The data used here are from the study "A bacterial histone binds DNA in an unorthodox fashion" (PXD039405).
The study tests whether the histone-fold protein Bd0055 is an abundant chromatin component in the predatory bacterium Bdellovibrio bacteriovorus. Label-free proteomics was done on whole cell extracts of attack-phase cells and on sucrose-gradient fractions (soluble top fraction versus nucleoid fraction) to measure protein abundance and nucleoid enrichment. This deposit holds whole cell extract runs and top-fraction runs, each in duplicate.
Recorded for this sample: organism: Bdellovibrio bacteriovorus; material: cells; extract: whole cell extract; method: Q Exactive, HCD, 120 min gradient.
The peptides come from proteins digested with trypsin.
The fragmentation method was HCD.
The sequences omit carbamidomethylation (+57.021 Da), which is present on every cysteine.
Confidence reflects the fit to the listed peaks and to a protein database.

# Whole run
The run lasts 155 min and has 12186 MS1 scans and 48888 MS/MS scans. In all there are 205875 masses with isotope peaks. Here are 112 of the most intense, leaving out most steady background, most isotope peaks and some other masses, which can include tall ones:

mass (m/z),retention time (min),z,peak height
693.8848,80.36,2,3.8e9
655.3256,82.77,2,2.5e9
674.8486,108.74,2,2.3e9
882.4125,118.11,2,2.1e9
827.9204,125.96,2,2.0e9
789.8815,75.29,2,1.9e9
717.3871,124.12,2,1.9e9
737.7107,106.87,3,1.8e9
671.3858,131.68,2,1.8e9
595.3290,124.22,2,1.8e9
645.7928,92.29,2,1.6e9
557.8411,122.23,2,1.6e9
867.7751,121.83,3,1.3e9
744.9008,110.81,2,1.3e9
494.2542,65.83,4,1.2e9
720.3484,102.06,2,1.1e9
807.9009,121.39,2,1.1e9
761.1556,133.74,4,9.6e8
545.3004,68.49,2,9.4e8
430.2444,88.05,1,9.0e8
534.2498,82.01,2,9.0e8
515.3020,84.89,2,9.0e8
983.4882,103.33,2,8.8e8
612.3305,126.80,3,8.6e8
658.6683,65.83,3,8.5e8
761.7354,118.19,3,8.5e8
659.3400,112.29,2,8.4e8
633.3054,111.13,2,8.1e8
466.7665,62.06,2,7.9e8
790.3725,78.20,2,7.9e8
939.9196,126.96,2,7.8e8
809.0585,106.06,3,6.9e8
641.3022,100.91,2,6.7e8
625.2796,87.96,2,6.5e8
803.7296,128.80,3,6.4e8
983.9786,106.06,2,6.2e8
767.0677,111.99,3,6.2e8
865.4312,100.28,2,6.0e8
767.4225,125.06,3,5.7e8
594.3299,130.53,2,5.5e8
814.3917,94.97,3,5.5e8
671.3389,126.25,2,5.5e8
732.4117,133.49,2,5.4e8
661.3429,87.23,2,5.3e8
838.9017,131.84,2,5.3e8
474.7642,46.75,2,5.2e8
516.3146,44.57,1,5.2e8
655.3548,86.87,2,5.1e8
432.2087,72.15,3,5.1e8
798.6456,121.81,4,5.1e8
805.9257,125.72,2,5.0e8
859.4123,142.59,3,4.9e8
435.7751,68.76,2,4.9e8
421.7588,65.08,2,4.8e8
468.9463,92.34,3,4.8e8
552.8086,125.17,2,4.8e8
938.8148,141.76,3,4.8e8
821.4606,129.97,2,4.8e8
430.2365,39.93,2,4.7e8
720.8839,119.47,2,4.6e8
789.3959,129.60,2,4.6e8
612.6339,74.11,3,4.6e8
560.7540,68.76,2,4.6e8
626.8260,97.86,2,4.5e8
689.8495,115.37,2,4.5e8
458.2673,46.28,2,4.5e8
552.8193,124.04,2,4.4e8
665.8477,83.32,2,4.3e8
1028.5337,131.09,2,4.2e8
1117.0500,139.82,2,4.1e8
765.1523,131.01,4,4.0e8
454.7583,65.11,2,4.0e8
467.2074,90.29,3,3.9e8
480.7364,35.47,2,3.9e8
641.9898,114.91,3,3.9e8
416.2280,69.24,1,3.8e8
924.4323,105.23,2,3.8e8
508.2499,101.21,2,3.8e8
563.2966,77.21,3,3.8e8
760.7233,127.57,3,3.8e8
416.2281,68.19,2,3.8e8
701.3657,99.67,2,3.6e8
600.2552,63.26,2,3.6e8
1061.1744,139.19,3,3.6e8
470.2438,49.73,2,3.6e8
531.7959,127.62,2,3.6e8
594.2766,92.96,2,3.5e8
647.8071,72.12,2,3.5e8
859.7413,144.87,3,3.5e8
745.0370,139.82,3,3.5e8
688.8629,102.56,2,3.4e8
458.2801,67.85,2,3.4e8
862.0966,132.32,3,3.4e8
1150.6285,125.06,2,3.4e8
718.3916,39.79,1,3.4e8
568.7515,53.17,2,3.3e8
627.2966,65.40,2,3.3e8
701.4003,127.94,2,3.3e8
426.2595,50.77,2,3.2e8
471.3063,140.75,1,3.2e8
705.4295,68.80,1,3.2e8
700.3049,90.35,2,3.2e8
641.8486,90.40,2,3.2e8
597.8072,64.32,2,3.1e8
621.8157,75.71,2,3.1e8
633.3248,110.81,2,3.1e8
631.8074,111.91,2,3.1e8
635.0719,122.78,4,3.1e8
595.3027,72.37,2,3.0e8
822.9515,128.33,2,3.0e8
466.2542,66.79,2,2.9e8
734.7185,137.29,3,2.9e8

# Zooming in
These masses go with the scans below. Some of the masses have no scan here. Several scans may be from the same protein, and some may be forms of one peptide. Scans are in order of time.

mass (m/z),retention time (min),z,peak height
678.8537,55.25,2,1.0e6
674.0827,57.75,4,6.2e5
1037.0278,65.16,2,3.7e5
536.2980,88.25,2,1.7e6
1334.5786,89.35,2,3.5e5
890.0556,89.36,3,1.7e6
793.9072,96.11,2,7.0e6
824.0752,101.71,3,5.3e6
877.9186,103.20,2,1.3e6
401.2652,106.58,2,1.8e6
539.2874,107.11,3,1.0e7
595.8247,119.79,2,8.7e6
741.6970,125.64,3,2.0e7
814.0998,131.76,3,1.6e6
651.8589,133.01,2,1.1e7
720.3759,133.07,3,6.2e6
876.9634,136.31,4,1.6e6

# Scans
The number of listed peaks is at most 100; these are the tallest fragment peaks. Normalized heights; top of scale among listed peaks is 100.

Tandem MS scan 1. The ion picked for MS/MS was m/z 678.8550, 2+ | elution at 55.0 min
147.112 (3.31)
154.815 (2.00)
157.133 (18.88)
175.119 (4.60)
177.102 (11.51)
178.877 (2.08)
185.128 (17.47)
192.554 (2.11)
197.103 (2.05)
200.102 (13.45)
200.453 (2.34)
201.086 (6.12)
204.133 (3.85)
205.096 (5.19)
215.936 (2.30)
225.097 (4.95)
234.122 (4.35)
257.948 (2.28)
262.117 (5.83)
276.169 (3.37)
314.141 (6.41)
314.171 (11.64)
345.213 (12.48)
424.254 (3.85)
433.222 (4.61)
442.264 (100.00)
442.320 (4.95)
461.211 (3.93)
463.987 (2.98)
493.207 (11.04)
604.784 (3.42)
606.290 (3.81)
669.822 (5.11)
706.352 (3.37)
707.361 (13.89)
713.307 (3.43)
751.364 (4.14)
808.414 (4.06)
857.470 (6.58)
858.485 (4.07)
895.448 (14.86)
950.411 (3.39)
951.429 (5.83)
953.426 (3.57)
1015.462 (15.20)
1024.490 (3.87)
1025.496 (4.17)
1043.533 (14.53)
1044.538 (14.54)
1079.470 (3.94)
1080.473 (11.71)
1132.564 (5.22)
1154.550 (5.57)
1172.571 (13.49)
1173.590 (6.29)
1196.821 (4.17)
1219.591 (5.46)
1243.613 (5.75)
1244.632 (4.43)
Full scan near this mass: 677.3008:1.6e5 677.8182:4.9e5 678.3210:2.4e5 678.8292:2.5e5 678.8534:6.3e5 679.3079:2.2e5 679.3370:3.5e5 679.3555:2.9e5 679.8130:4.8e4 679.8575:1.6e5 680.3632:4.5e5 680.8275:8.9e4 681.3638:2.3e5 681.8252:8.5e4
Suggested sequence: IAEGESNTLPPTK
How sure: 0.99
From: 2Fe-2S ferredoxin-type domain-containing protein (Bd1190, Q6MNQ1)
Annotated peaks:
ion	m/z
y1	147.112
a2	157.133
b2	185.128
int(AE)	201.086
b3	314.171
y3	345.213
y4-H2O	424.254
y4	442.264
y8	857.470
y10	1043.533
y10 isotope	1044.538
y11	1172.571
y12	1243.613
Another precursor seems to contribute: GFEESTSSGVTTR, 2+, precursor 679.32. Ions: y1 175.119, b2 205.096, y7 707.361, y8 808.414, y9 895.448, y10 1024.490

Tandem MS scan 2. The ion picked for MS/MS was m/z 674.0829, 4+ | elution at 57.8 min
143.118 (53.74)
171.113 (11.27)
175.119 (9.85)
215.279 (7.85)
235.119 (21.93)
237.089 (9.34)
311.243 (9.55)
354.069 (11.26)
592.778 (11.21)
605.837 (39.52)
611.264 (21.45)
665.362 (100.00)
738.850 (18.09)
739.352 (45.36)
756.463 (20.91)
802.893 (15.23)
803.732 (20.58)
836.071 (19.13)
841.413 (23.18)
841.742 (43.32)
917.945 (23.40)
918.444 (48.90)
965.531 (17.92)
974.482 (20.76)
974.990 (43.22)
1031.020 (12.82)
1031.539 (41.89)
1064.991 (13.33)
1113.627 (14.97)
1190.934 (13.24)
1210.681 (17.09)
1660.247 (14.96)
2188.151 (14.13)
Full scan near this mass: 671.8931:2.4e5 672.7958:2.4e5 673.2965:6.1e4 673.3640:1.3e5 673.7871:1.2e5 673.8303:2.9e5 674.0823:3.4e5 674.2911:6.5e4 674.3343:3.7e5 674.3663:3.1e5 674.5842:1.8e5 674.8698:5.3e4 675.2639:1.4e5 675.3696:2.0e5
Suggested sequence: AVNDTMLLTEKPEDRPQHQQADR as its M+1 isotope
How sure: 0.85
Could also be: something else, probability 0.15
From: 2Fe-2S ferredoxin-type domain-containing protein (Bd1190, Q6MNQ1)
Annotated peaks:
ion	m/z
a2	143.118
b2	171.113
y1	175.119
y12²⁺	738.850
y12²⁺ isotope	739.352
y13²⁺	802.893
y21³⁺	841.413
y21³⁺ isotope	841.742
y15²⁺	917.945
y15²⁺ isotope	918.444
y16²⁺	974.482
y16²⁺ isotope	974.990
y17²⁺	1031.020

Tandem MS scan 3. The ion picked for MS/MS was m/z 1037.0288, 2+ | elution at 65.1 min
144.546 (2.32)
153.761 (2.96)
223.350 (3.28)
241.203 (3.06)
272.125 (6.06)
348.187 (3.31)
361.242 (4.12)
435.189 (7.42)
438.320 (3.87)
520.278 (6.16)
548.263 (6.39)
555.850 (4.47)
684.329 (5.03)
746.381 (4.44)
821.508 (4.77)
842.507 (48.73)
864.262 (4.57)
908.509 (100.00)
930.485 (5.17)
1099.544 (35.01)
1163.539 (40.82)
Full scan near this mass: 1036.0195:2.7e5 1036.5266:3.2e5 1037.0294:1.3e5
Suggested sequence: no reliable match

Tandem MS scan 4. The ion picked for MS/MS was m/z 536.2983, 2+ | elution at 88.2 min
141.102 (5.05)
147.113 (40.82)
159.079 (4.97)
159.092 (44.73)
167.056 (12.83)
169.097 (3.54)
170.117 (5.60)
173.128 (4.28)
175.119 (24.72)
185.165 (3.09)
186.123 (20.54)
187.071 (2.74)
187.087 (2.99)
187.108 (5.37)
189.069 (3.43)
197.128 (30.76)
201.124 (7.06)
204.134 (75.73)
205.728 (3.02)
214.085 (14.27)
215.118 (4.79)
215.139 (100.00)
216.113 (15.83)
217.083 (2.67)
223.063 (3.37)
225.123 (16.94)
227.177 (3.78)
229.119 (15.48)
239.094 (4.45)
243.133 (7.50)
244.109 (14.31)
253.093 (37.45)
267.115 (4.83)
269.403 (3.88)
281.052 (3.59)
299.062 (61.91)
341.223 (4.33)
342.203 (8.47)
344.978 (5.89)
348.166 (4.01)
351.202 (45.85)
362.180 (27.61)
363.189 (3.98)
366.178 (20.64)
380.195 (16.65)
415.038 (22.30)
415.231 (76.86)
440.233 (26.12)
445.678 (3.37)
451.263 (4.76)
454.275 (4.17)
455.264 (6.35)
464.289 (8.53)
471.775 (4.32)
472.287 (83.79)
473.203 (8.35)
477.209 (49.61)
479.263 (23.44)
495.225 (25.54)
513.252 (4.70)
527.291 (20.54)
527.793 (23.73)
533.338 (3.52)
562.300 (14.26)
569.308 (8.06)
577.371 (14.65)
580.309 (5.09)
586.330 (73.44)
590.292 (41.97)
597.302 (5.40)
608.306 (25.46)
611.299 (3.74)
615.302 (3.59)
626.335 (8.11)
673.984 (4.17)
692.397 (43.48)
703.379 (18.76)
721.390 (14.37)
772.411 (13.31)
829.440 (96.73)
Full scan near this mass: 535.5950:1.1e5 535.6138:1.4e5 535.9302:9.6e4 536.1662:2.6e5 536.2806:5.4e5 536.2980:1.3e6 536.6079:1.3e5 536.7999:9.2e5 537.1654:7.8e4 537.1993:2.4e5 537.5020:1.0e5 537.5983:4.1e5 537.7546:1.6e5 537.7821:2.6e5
Suggested sequence: EIHDILFGK
How sure: 0.90
From: Microcin C7 self-immunity protein (mccF, Q6MLQ7)
Annotated peaks:
ion	m/z
y1	147.113
y2-H2O	186.123
y2-NH3	187.108
int(DI-CO)	201.124
y2	204.134
a2	215.139
b2-H2O	225.123
int(IL)	227.177
int(DI)	229.119
b2	243.133
int(HD)	253.093
int(DIL)	342.203
y3	351.202
b3-H2O	362.180
int(IHD)	366.178
b3	380.195
y7²⁺	415.231
y4	464.289
y8²⁺	471.775
b4-H2O	477.209
int(IHDI)	479.263
b4	495.225
p-H2O²⁺	527.291
p-H2O²⁺ isotope	527.793
y5	577.371
a5	580.309
b5-H2O	590.292
b5	608.306
y6	692.397
b6-H2O	703.379
b6	721.390

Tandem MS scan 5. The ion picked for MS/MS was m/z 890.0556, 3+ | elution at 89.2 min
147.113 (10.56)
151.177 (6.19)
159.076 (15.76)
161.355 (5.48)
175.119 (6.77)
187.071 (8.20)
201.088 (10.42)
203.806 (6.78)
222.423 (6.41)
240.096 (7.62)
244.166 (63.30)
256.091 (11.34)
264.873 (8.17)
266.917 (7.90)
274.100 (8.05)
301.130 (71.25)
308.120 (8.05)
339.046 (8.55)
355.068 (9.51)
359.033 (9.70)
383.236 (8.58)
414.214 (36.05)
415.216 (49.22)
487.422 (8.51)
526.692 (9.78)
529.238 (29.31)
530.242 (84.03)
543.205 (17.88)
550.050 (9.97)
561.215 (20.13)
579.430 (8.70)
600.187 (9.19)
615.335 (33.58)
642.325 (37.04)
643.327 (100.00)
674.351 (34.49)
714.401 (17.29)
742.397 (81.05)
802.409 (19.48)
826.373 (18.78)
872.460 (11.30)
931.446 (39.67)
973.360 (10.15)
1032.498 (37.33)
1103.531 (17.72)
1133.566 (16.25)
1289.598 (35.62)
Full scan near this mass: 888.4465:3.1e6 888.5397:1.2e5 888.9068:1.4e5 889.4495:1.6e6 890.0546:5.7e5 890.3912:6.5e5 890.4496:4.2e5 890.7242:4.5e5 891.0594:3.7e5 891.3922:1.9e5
Suggested sequence: SADSAEISSEMAAEGEATEQSQSQPK
How sure: 0.90
From: 2Fe-2S ferredoxin-type domain-containing protein (Bd1190, Q6MNQ1)
Annotated peaks:
ion	m/z
y1	147.113
b2	159.076
y2	244.166
b3-H2O	256.091
b3	274.100
b6-H2O	543.205
b6	561.215
y6	674.351
y7	802.409
y8	931.446
y9	1032.498
y10	1103.531
y12	1289.598

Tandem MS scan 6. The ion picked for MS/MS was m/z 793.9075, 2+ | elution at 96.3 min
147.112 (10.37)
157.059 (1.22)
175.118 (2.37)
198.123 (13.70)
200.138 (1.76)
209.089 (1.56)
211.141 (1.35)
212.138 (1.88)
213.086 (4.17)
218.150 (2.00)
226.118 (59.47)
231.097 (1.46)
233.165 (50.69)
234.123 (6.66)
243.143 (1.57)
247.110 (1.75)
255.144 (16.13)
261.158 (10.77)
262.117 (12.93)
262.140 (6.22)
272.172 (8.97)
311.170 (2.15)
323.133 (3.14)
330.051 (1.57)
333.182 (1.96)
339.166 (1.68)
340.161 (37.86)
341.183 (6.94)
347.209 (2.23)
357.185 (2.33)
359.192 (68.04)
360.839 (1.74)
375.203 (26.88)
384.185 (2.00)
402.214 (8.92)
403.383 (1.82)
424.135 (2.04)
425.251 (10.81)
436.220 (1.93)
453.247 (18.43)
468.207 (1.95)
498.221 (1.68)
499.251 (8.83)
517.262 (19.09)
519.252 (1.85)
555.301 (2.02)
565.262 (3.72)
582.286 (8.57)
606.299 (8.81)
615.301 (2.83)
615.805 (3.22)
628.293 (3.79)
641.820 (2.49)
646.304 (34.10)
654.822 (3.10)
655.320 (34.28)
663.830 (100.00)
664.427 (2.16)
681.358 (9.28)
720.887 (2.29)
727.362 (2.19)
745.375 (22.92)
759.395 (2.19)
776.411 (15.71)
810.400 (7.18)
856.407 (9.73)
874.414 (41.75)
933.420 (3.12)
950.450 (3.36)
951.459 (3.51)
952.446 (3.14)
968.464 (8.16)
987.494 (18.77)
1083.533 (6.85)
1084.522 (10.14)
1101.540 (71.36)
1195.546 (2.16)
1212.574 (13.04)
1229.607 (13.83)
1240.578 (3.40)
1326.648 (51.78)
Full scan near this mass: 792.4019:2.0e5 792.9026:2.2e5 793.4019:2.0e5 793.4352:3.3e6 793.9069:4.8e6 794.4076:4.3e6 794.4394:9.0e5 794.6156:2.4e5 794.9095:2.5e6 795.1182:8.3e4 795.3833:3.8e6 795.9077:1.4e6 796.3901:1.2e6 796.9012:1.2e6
Suggested sequence: FLPQNIEVEGTPDK
How sure: 0.99
From: 2Fe-2S ferredoxin-type domain-containing protein (Bd1190, Q6MNQ1)
Annotated peaks:
ion	m/z
y1	147.112
int(PQ-CO)	198.123
int(PD)	213.086
int(PQ)	226.118
a2	233.165
b2	261.158
y2	262.140
int(PQN)	340.161
y3-H2O	341.183
y3	359.192
int(LPQN)	453.247
y5-H2O	499.251
y5	517.262
int(PQNIE)	582.286
y11-H2O²⁺	606.299
y11²⁺	615.301
y11²⁺ isotope	615.805
y6-H2O	628.293
y6	646.304
y12-H2O²⁺	654.822
y12-NH3²⁺	655.320
y12²⁺	663.830
int(PQNIEV)	681.358
y7-H2O	727.362
y7	745.375
y8-H2O	856.407
y8	874.414
y9	987.494
y10-H2O	1083.533
y10-NH3	1084.522
y10	1101.540
y11-NH3	1212.574
y11	1229.607
y12	1326.648

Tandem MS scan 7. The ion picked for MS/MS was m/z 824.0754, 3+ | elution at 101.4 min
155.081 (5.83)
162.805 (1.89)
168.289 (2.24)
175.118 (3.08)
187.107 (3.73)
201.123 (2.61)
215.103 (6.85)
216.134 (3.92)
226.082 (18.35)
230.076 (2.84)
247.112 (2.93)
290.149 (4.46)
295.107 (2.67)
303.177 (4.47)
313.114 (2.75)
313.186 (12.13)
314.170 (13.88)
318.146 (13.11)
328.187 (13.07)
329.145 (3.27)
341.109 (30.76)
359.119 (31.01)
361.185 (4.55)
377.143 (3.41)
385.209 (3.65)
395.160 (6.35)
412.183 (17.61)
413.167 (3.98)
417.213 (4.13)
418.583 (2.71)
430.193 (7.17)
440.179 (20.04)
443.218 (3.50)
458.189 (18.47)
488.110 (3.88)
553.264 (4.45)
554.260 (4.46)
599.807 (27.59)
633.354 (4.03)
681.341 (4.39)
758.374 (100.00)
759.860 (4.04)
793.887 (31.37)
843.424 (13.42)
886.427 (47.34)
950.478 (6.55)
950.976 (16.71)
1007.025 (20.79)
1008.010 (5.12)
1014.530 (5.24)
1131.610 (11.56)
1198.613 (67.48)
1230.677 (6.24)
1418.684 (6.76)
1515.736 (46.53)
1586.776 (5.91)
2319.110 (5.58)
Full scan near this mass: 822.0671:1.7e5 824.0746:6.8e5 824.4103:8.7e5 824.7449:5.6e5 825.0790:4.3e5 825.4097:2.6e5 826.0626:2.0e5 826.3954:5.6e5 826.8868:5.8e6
Suggested sequence: ENDVIDVVAPGYPSKPEEVEGAR
How sure: 0.99
From: Microcin C7 self-immunity protein (mccF, Q6MLQ7)
Annotated peaks:
ion	m/z
int(PG)	155.081
y1	175.118
int(DV-CO)	187.107
int(DV)	215.103
int(SK)	216.134
b2-H2O	226.082
int(ND)	230.076
y3	303.177
int(PSK)	313.186
int(DVV)	314.170
int(PGY)	318.146
int(DVI)	328.187
int(NDV)	329.145
b3-H2O	341.109
b3	359.119
int(DVVA)	385.209
a4	430.193
b4-H2O	440.179
b4	458.189
b5-H2O	553.264
y11²⁺	599.807
y12²⁺	681.341
y14²⁺	758.374
y15²⁺	793.887
y16²⁺	843.424
y8	886.427
y18²⁺	950.478
y19²⁺	1007.025
y9	1014.530
y11	1198.613
y13	1418.684
y14	1515.736
y15	1586.776

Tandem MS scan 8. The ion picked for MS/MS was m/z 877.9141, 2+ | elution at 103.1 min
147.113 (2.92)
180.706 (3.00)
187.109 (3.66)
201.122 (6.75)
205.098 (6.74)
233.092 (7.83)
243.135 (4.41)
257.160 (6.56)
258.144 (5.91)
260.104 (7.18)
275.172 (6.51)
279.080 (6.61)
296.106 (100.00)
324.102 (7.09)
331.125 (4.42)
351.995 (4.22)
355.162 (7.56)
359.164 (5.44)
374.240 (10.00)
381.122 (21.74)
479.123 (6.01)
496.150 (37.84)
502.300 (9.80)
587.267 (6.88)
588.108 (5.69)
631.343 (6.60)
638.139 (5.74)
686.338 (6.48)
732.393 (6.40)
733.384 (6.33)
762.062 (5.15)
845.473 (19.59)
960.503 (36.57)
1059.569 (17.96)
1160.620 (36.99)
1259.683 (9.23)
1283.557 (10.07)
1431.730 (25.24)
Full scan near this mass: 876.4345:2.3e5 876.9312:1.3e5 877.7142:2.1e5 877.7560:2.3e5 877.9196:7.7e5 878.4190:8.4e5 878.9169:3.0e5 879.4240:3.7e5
Suggested sequence: CYGDVTVDLTEQVQK
How sure: 0.99
From: 2Fe-2S ferredoxin-type domain-containing protein (Bd1190, Q6MNQ1)
Annotated peaks:
ion	m/z
y1	147.113
int(VT)	201.122
y2-H2O	257.160
y2-NH3	258.144
y2	275.172
a2	296.106
b2	324.102
y3	374.240
b3	381.122
b4	496.150
y4	502.300
y5	631.343
y6	732.393
y7	845.473
y8	960.503
y9	1059.569
y10	1160.620
y11	1259.683
y13	1431.730

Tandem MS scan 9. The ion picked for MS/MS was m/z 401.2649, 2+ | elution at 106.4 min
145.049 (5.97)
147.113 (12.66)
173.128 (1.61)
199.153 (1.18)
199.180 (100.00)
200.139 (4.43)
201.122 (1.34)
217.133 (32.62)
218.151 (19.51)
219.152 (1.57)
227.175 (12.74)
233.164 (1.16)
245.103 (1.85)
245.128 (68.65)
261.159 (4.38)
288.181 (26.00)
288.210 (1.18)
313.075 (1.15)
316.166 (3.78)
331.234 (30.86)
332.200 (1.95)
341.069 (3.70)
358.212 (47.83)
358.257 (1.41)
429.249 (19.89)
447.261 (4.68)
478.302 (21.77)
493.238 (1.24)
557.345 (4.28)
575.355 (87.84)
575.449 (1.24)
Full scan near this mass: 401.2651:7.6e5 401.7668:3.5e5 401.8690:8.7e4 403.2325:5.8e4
Suggested sequence: LIPFLAK
How sure: 0.99
From: Microcin C7 self-immunity protein (mccF, Q6MLQ7)
Annotated peaks:
ion	m/z
y1	147.113
a2	199.180
y2-H2O	200.139
y2-NH3	201.122
int(PF-CO)	217.133
y2	218.151
b2	227.175
int(FL-CO)	233.164
int(PF)	245.128
int(FL)	261.159
y5²⁺	288.181
y3	331.234
int(IPF)	358.212
int(PFLA)	429.249
y4	478.302
y5	575.355

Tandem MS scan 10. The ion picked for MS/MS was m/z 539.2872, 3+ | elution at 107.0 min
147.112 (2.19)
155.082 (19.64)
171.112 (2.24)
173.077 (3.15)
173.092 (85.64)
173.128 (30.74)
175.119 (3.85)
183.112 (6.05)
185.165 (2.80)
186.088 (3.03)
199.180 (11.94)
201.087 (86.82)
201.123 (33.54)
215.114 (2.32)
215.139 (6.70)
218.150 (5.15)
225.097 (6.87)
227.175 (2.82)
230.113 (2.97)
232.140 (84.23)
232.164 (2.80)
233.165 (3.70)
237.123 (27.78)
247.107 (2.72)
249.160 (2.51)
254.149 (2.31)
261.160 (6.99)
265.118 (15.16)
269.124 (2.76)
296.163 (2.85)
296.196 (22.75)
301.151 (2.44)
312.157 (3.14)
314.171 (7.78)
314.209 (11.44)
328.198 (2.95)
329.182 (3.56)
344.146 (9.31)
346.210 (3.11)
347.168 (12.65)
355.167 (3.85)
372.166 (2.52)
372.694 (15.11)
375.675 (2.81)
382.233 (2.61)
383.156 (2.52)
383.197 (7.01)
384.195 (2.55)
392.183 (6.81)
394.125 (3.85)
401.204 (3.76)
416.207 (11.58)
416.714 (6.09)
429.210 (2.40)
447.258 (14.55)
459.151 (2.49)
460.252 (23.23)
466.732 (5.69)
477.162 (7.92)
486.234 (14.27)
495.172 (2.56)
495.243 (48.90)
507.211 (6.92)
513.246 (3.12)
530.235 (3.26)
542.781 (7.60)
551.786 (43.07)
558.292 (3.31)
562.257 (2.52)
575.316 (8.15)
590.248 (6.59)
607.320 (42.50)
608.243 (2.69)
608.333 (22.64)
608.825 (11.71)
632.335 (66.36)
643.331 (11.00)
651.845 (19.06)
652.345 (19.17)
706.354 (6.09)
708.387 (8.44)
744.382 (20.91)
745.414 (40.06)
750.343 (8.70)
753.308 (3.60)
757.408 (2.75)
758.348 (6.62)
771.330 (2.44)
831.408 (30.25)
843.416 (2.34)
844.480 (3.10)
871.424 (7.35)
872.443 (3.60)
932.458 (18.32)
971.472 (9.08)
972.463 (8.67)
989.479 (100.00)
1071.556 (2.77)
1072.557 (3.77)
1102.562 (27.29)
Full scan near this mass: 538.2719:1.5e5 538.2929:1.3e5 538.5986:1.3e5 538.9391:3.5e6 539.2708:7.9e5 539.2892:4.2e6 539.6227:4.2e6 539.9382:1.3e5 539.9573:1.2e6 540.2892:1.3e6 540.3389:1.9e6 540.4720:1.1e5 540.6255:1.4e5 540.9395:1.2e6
Suggested sequence: AELSLIGTSHFIDGR
How sure: 0.99
From: 2Fe-2S ferredoxin-type domain-containing protein (Bd1190, Q6MNQ1)
Annotated peaks:
ion	m/z
int(IG)	171.112
a2	173.092
int(LS-CO)	173.128
y1	175.119
int(LS-H2O)	183.112
int(LI-CO)	199.180
b2	201.087
int(LS)	201.123
y2-NH3	215.114
int(SH)	225.097
int(LI)	227.175
y2	232.140
int(FI-CO)	233.165
int(FI)	261.160
b3-H2O	296.163
int(LSL-H2O)	296.196
b3	314.171
int(LSL)	314.209
y3	347.168
int(SHF)	372.166
y6²⁺	372.694
b4-H2O	383.197
b4	401.204
y7²⁺	416.207
y4	460.252
y8²⁺	466.732
y9-H2O²⁺	486.234
y9²⁺	495.243
int(HFID)	513.246
y10-H2O²⁺	542.781
y10²⁺	551.786
y5	607.320
y11²⁺	608.333
y12-NH3²⁺	643.331
y12²⁺	651.845
y12²⁺ isotope	652.345
y13²⁺	708.387
y6	744.382
y7	831.408
y8	932.458
y9-H2O	971.472
y9	989.479
y10	1102.562
Another precursor seems to contribute: TYLDDYVIGQTQAK, 3+, precursor 538.94. Ions: y1 147.112, y2 218.150, b2 265.118, y3 346.210, y4 447.258, y5 575.316, y6 632.335

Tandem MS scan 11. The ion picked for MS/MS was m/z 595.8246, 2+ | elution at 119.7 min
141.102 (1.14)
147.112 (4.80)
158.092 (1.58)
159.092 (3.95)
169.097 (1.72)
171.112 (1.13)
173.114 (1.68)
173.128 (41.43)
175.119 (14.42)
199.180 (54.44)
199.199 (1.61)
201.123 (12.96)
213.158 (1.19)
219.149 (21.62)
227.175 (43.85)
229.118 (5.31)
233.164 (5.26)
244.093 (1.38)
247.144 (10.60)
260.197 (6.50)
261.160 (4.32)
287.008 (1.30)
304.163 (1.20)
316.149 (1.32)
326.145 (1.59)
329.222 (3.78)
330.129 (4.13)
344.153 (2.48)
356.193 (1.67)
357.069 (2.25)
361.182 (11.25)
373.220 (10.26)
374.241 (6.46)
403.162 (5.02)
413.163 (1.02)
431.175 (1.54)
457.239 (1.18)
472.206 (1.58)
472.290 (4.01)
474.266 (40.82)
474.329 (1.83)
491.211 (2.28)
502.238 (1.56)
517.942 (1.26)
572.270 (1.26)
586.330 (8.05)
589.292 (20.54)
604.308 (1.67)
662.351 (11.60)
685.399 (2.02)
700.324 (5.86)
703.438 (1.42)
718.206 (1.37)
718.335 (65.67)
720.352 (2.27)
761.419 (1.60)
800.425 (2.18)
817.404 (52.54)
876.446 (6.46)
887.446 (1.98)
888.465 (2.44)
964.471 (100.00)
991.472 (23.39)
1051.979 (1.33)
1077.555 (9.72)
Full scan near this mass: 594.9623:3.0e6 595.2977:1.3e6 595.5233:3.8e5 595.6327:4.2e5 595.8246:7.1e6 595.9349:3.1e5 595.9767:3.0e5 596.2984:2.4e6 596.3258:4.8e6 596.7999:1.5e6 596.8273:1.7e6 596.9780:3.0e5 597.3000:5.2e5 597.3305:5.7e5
Suggested sequence: LLFVEDIGER
How sure: 0.99
From: Microcin C7 self-immunity protein (mccF, Q6MLQ7)
Annotated peaks:
ion	m/z
y1-NH3	158.092
int(IG)	171.112
y1	175.119
a2	199.180
int(FV-CO)	219.149
b2	227.175
int(LF-CO)	233.164
int(FV)	247.144
int(LF)	261.160
y2	304.163
y3-NH3	344.153
y3	361.182
b3	374.241
y4-NH3	457.239
y4	474.266
int(FVED)	491.211
y5-NH3	572.270
y5	589.292
y6-H2O	700.324
y6	718.335
y7	817.404
y8	964.471
y9	1077.555
Another precursor seems to contribute: LDQDLYFSDVNVPTR, 3+, precursor 594.63. Ions: b2 229.118, y3 373.220, b4 472.206, y4 472.290, y5 586.330, y6 685.399, y7 800.425

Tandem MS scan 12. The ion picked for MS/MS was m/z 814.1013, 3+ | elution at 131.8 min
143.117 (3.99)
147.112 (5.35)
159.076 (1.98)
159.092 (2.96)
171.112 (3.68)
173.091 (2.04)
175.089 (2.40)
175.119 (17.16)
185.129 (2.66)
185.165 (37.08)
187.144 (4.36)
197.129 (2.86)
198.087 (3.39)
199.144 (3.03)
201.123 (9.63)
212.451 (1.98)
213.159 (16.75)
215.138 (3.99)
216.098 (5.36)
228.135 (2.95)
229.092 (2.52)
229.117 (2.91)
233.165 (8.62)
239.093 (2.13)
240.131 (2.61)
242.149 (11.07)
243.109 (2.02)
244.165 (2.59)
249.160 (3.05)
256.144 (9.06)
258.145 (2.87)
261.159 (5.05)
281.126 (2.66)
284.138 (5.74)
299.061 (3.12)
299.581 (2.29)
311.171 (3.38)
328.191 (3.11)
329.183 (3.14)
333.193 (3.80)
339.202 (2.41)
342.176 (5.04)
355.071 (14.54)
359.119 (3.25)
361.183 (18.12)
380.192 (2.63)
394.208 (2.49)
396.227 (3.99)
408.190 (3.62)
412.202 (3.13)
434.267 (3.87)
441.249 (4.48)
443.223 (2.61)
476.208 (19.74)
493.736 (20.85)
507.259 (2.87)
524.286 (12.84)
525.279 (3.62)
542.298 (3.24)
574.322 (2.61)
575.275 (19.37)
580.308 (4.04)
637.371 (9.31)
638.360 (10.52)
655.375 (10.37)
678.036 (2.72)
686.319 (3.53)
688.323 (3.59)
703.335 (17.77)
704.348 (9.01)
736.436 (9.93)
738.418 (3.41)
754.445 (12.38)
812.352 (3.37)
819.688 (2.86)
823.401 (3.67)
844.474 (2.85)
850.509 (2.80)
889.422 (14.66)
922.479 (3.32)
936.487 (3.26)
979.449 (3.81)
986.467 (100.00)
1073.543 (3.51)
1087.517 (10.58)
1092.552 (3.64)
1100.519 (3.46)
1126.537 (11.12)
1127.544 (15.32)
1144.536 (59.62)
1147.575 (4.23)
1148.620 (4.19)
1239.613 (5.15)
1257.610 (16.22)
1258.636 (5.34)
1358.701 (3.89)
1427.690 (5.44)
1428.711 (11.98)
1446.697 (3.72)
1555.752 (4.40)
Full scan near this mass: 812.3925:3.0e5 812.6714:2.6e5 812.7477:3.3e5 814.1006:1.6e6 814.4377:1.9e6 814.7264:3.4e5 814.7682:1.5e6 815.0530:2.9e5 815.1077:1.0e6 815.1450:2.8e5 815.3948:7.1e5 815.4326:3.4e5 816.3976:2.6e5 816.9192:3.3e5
Suggested sequence: IVGGNLTVLQSTLGTPWQVDADR
How sure: 0.98
From: Microcin C7 self-immunity protein (mccF, Q6MLQ7)
Annotated peaks:
ion	m/z
int(LG-CO)	143.117
int(GT)	159.076
imm(W)	159.092
int(LG)	171.112
y1	175.119
a2	185.165
int(LT-CO)	187.144
int(LT-H2O)	197.129
int(QS-H2O)	198.087
int(TV)	201.123
b2	213.159
int(LT)	215.138
int(QS)	216.098
int(NL)	228.135
int(GGN)	229.092
int(LQ)	242.149
int(PW-CO)	256.144
int(PW)	284.138
int(NLT-H2O)	311.171
int(NLT)	329.183
int(GGNL)	342.176
y3	361.183
b5	441.249
y4	476.208
y8²⁺	493.736
y5	575.275
b7-H2O	637.371
b7	655.375
y6	703.335
b8-H2O	736.436
b8	754.445
b9-NH3	850.509
y7	889.422
y8	986.467
y9	1087.517
y10-H2O	1126.537
y10-H2O isotope	1127.544
y10	1144.536
y11-H2O	1239.613
y11	1257.610
y13-H2O	1427.690
y14-H2O	1555.752

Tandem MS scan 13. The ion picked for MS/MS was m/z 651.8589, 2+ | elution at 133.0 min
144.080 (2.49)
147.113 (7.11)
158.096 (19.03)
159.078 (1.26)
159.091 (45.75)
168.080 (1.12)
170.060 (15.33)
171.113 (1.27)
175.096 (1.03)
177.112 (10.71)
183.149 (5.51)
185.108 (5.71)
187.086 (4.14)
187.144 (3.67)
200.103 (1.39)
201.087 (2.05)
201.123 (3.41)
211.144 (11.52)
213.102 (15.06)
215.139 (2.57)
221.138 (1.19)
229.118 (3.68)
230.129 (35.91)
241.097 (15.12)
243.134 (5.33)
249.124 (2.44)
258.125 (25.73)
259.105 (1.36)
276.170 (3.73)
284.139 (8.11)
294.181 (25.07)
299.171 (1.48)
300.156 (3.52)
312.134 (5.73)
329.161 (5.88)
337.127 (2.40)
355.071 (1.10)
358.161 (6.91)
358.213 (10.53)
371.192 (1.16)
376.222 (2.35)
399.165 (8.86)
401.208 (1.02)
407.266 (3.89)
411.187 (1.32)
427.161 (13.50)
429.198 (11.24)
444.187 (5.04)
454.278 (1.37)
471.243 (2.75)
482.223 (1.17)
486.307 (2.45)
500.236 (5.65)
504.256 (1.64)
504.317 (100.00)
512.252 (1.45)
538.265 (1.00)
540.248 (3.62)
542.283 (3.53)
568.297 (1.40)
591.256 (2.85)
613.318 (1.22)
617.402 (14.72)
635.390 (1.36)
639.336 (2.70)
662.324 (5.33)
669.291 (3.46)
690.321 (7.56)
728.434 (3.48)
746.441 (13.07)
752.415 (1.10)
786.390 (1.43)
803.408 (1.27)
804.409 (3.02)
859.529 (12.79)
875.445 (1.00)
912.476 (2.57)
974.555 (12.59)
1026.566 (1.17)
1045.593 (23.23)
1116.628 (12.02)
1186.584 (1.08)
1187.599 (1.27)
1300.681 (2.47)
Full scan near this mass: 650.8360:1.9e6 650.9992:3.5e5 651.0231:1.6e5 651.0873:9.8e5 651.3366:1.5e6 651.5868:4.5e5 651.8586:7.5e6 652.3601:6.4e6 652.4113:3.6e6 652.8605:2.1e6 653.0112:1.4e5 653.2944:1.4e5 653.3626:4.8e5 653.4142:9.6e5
Suggested sequence: WAADLEIPLFK
How sure: 0.99
From: Microcin C7 self-immunity protein (mccF, Q6MLQ7)
Annotated peaks:
ion	m/z
y1	147.113
imm(W)	159.091
int(IP-CO)	183.149
int(DL-CO)	201.123
int(IP)	211.144
int(LE-CO)	215.139
int(DL)	229.118
a2	230.129
int(LE)	243.134
b2	258.125
y2-H2O	276.170
y2	294.181
int(ADL)	300.156
b3	329.161
int(DLE)	358.161
int(PLF)	358.213
int(AADL)	371.192
y3	407.266
int(ADLE)	429.198
b4	444.187
int(DLEI)	471.243
y4-H2O	486.307
y4	504.317
y5	617.402
y6-H2O	728.434
y6	746.441
y7	859.529
y8	974.555
y9	1045.593
y10	1116.628

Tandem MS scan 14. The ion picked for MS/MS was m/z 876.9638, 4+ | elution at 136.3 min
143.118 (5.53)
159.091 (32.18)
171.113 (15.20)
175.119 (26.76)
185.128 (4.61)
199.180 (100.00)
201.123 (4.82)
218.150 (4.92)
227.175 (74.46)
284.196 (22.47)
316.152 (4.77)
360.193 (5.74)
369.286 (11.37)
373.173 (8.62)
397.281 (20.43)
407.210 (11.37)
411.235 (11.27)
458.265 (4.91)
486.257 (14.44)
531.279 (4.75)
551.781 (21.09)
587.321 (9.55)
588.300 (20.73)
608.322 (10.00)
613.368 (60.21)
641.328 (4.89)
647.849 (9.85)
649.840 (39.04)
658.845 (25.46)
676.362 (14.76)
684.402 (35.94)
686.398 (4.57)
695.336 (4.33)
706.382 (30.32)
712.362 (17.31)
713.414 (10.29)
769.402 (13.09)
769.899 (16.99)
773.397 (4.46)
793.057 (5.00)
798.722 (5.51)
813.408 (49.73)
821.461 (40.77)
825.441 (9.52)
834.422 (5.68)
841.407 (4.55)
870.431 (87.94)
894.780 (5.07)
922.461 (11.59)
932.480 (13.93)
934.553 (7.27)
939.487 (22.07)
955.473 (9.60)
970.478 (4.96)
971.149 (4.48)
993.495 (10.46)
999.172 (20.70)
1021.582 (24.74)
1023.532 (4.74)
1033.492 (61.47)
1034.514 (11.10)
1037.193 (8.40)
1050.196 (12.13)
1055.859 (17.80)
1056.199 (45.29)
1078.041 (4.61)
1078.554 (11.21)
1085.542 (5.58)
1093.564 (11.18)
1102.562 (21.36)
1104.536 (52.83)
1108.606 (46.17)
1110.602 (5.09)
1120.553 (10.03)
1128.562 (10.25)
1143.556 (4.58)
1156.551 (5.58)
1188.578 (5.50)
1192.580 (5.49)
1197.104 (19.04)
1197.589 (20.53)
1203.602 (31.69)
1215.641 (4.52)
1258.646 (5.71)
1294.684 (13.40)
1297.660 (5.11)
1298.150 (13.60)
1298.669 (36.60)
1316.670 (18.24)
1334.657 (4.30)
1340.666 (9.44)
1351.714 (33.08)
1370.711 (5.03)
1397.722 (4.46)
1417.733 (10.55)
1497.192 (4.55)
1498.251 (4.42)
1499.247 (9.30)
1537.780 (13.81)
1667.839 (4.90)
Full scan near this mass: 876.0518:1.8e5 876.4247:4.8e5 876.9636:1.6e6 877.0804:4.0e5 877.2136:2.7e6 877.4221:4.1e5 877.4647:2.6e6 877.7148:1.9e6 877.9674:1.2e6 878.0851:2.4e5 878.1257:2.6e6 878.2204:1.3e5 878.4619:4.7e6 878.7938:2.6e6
Suggested sequence: LLIGISDISSLHTFVNQEWGWSSLHAPLLDR
How sure: 0.99
From: Microcin C7 self-immunity protein (mccF, Q6MLQ7)
Annotated peaks:
ion	m/z
imm(W)	159.091
y1	175.119
a2	199.180
b2	227.175
int(LIG)	284.196
int(ISD)	316.152
a4	369.286
int(GISD)	373.173
b4	397.281
y7²⁺	411.235
y5	613.368
y11²⁺	647.849
y12²⁺	676.362
y6	684.402
y13²⁺	769.402
y13²⁺ isotope	769.899
y7	821.461
y8	934.553
y26³⁺	999.172
y9	1021.582
y28³⁺	1055.859
y28³⁺ isotope	1056.199
y18²⁺	1078.041
y29³⁺	1093.564
y10	1108.606
y19²⁺	1128.562
y20-NH3²⁺	1188.578
y20²⁺	1197.104
y11	1294.684
y23²⁺	1340.666
y12	1351.714
y26²⁺	1498.251
y13	1537.780

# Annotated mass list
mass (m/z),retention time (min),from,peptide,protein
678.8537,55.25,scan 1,IAEGESNTLPPTK,2Fe-2S ferredoxin-type domain-containing protein (Q6MNQ1)
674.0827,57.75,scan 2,AVNDTMLLTEKPEDRPQHQQADR as its M+1 isotope,2Fe-2S ferredoxin-type domain-containing protein (Q6MNQ1)
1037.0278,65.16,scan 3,not assigned,-
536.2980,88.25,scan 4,EIHDILFGK,mccF
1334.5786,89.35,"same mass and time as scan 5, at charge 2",SADSAEISSEMAAEGEATEQSQSQPK,2Fe-2S ferredoxin-type domain-containing protein (Q6MNQ1)
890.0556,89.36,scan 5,SADSAEISSEMAAEGEATEQSQSQPK,2Fe-2S ferredoxin-type domain-containing protein (Q6MNQ1)
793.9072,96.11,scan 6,FLPQNIEVEGTPDK,2Fe-2S ferredoxin-type domain-containing protein (Q6MNQ1)
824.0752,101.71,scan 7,ENDVIDVVAPGYPSKPEEVEGAR,mccF
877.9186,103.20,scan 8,CYGDVTVDLTEQVQK,2Fe-2S ferredoxin-type domain-containing protein (Q6MNQ1)
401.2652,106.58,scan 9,LIPFLAK,mccF
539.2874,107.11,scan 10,AELSLIGTSHFIDGR,2Fe-2S ferredoxin-type domain-containing protein (Q6MNQ1)
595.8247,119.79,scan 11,LLFVEDIGER,mccF
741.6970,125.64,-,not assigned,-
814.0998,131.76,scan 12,IVGGNLTVLQSTLGTPWQVDADR,mccF
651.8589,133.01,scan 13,WAADLEIPLFK,mccF
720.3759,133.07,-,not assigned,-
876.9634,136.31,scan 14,LLIGISDISSLHTFVNQEWGWSSLHAPLLDR,mccF

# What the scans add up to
- Scans 1, 2, 5, 6, 8 and 10: 6 peptides of 2Fe-2S ferredoxin-type domain-containing protein (Bd1190, Q6MNQ1). These scans cover residues 5-18, 48-75, 83-97 and 118-166 of its 268 residues.
- Scans 4, 7, 9, 11, 12, 13 and 14: 7 peptides of Microcin C7 self-immunity protein (mccF, Q6MLQ7). These scans cover residues 8-30, 88-94, 103-133, 146-154, 180-202, 204-213 and 261-271 of its 309 residues.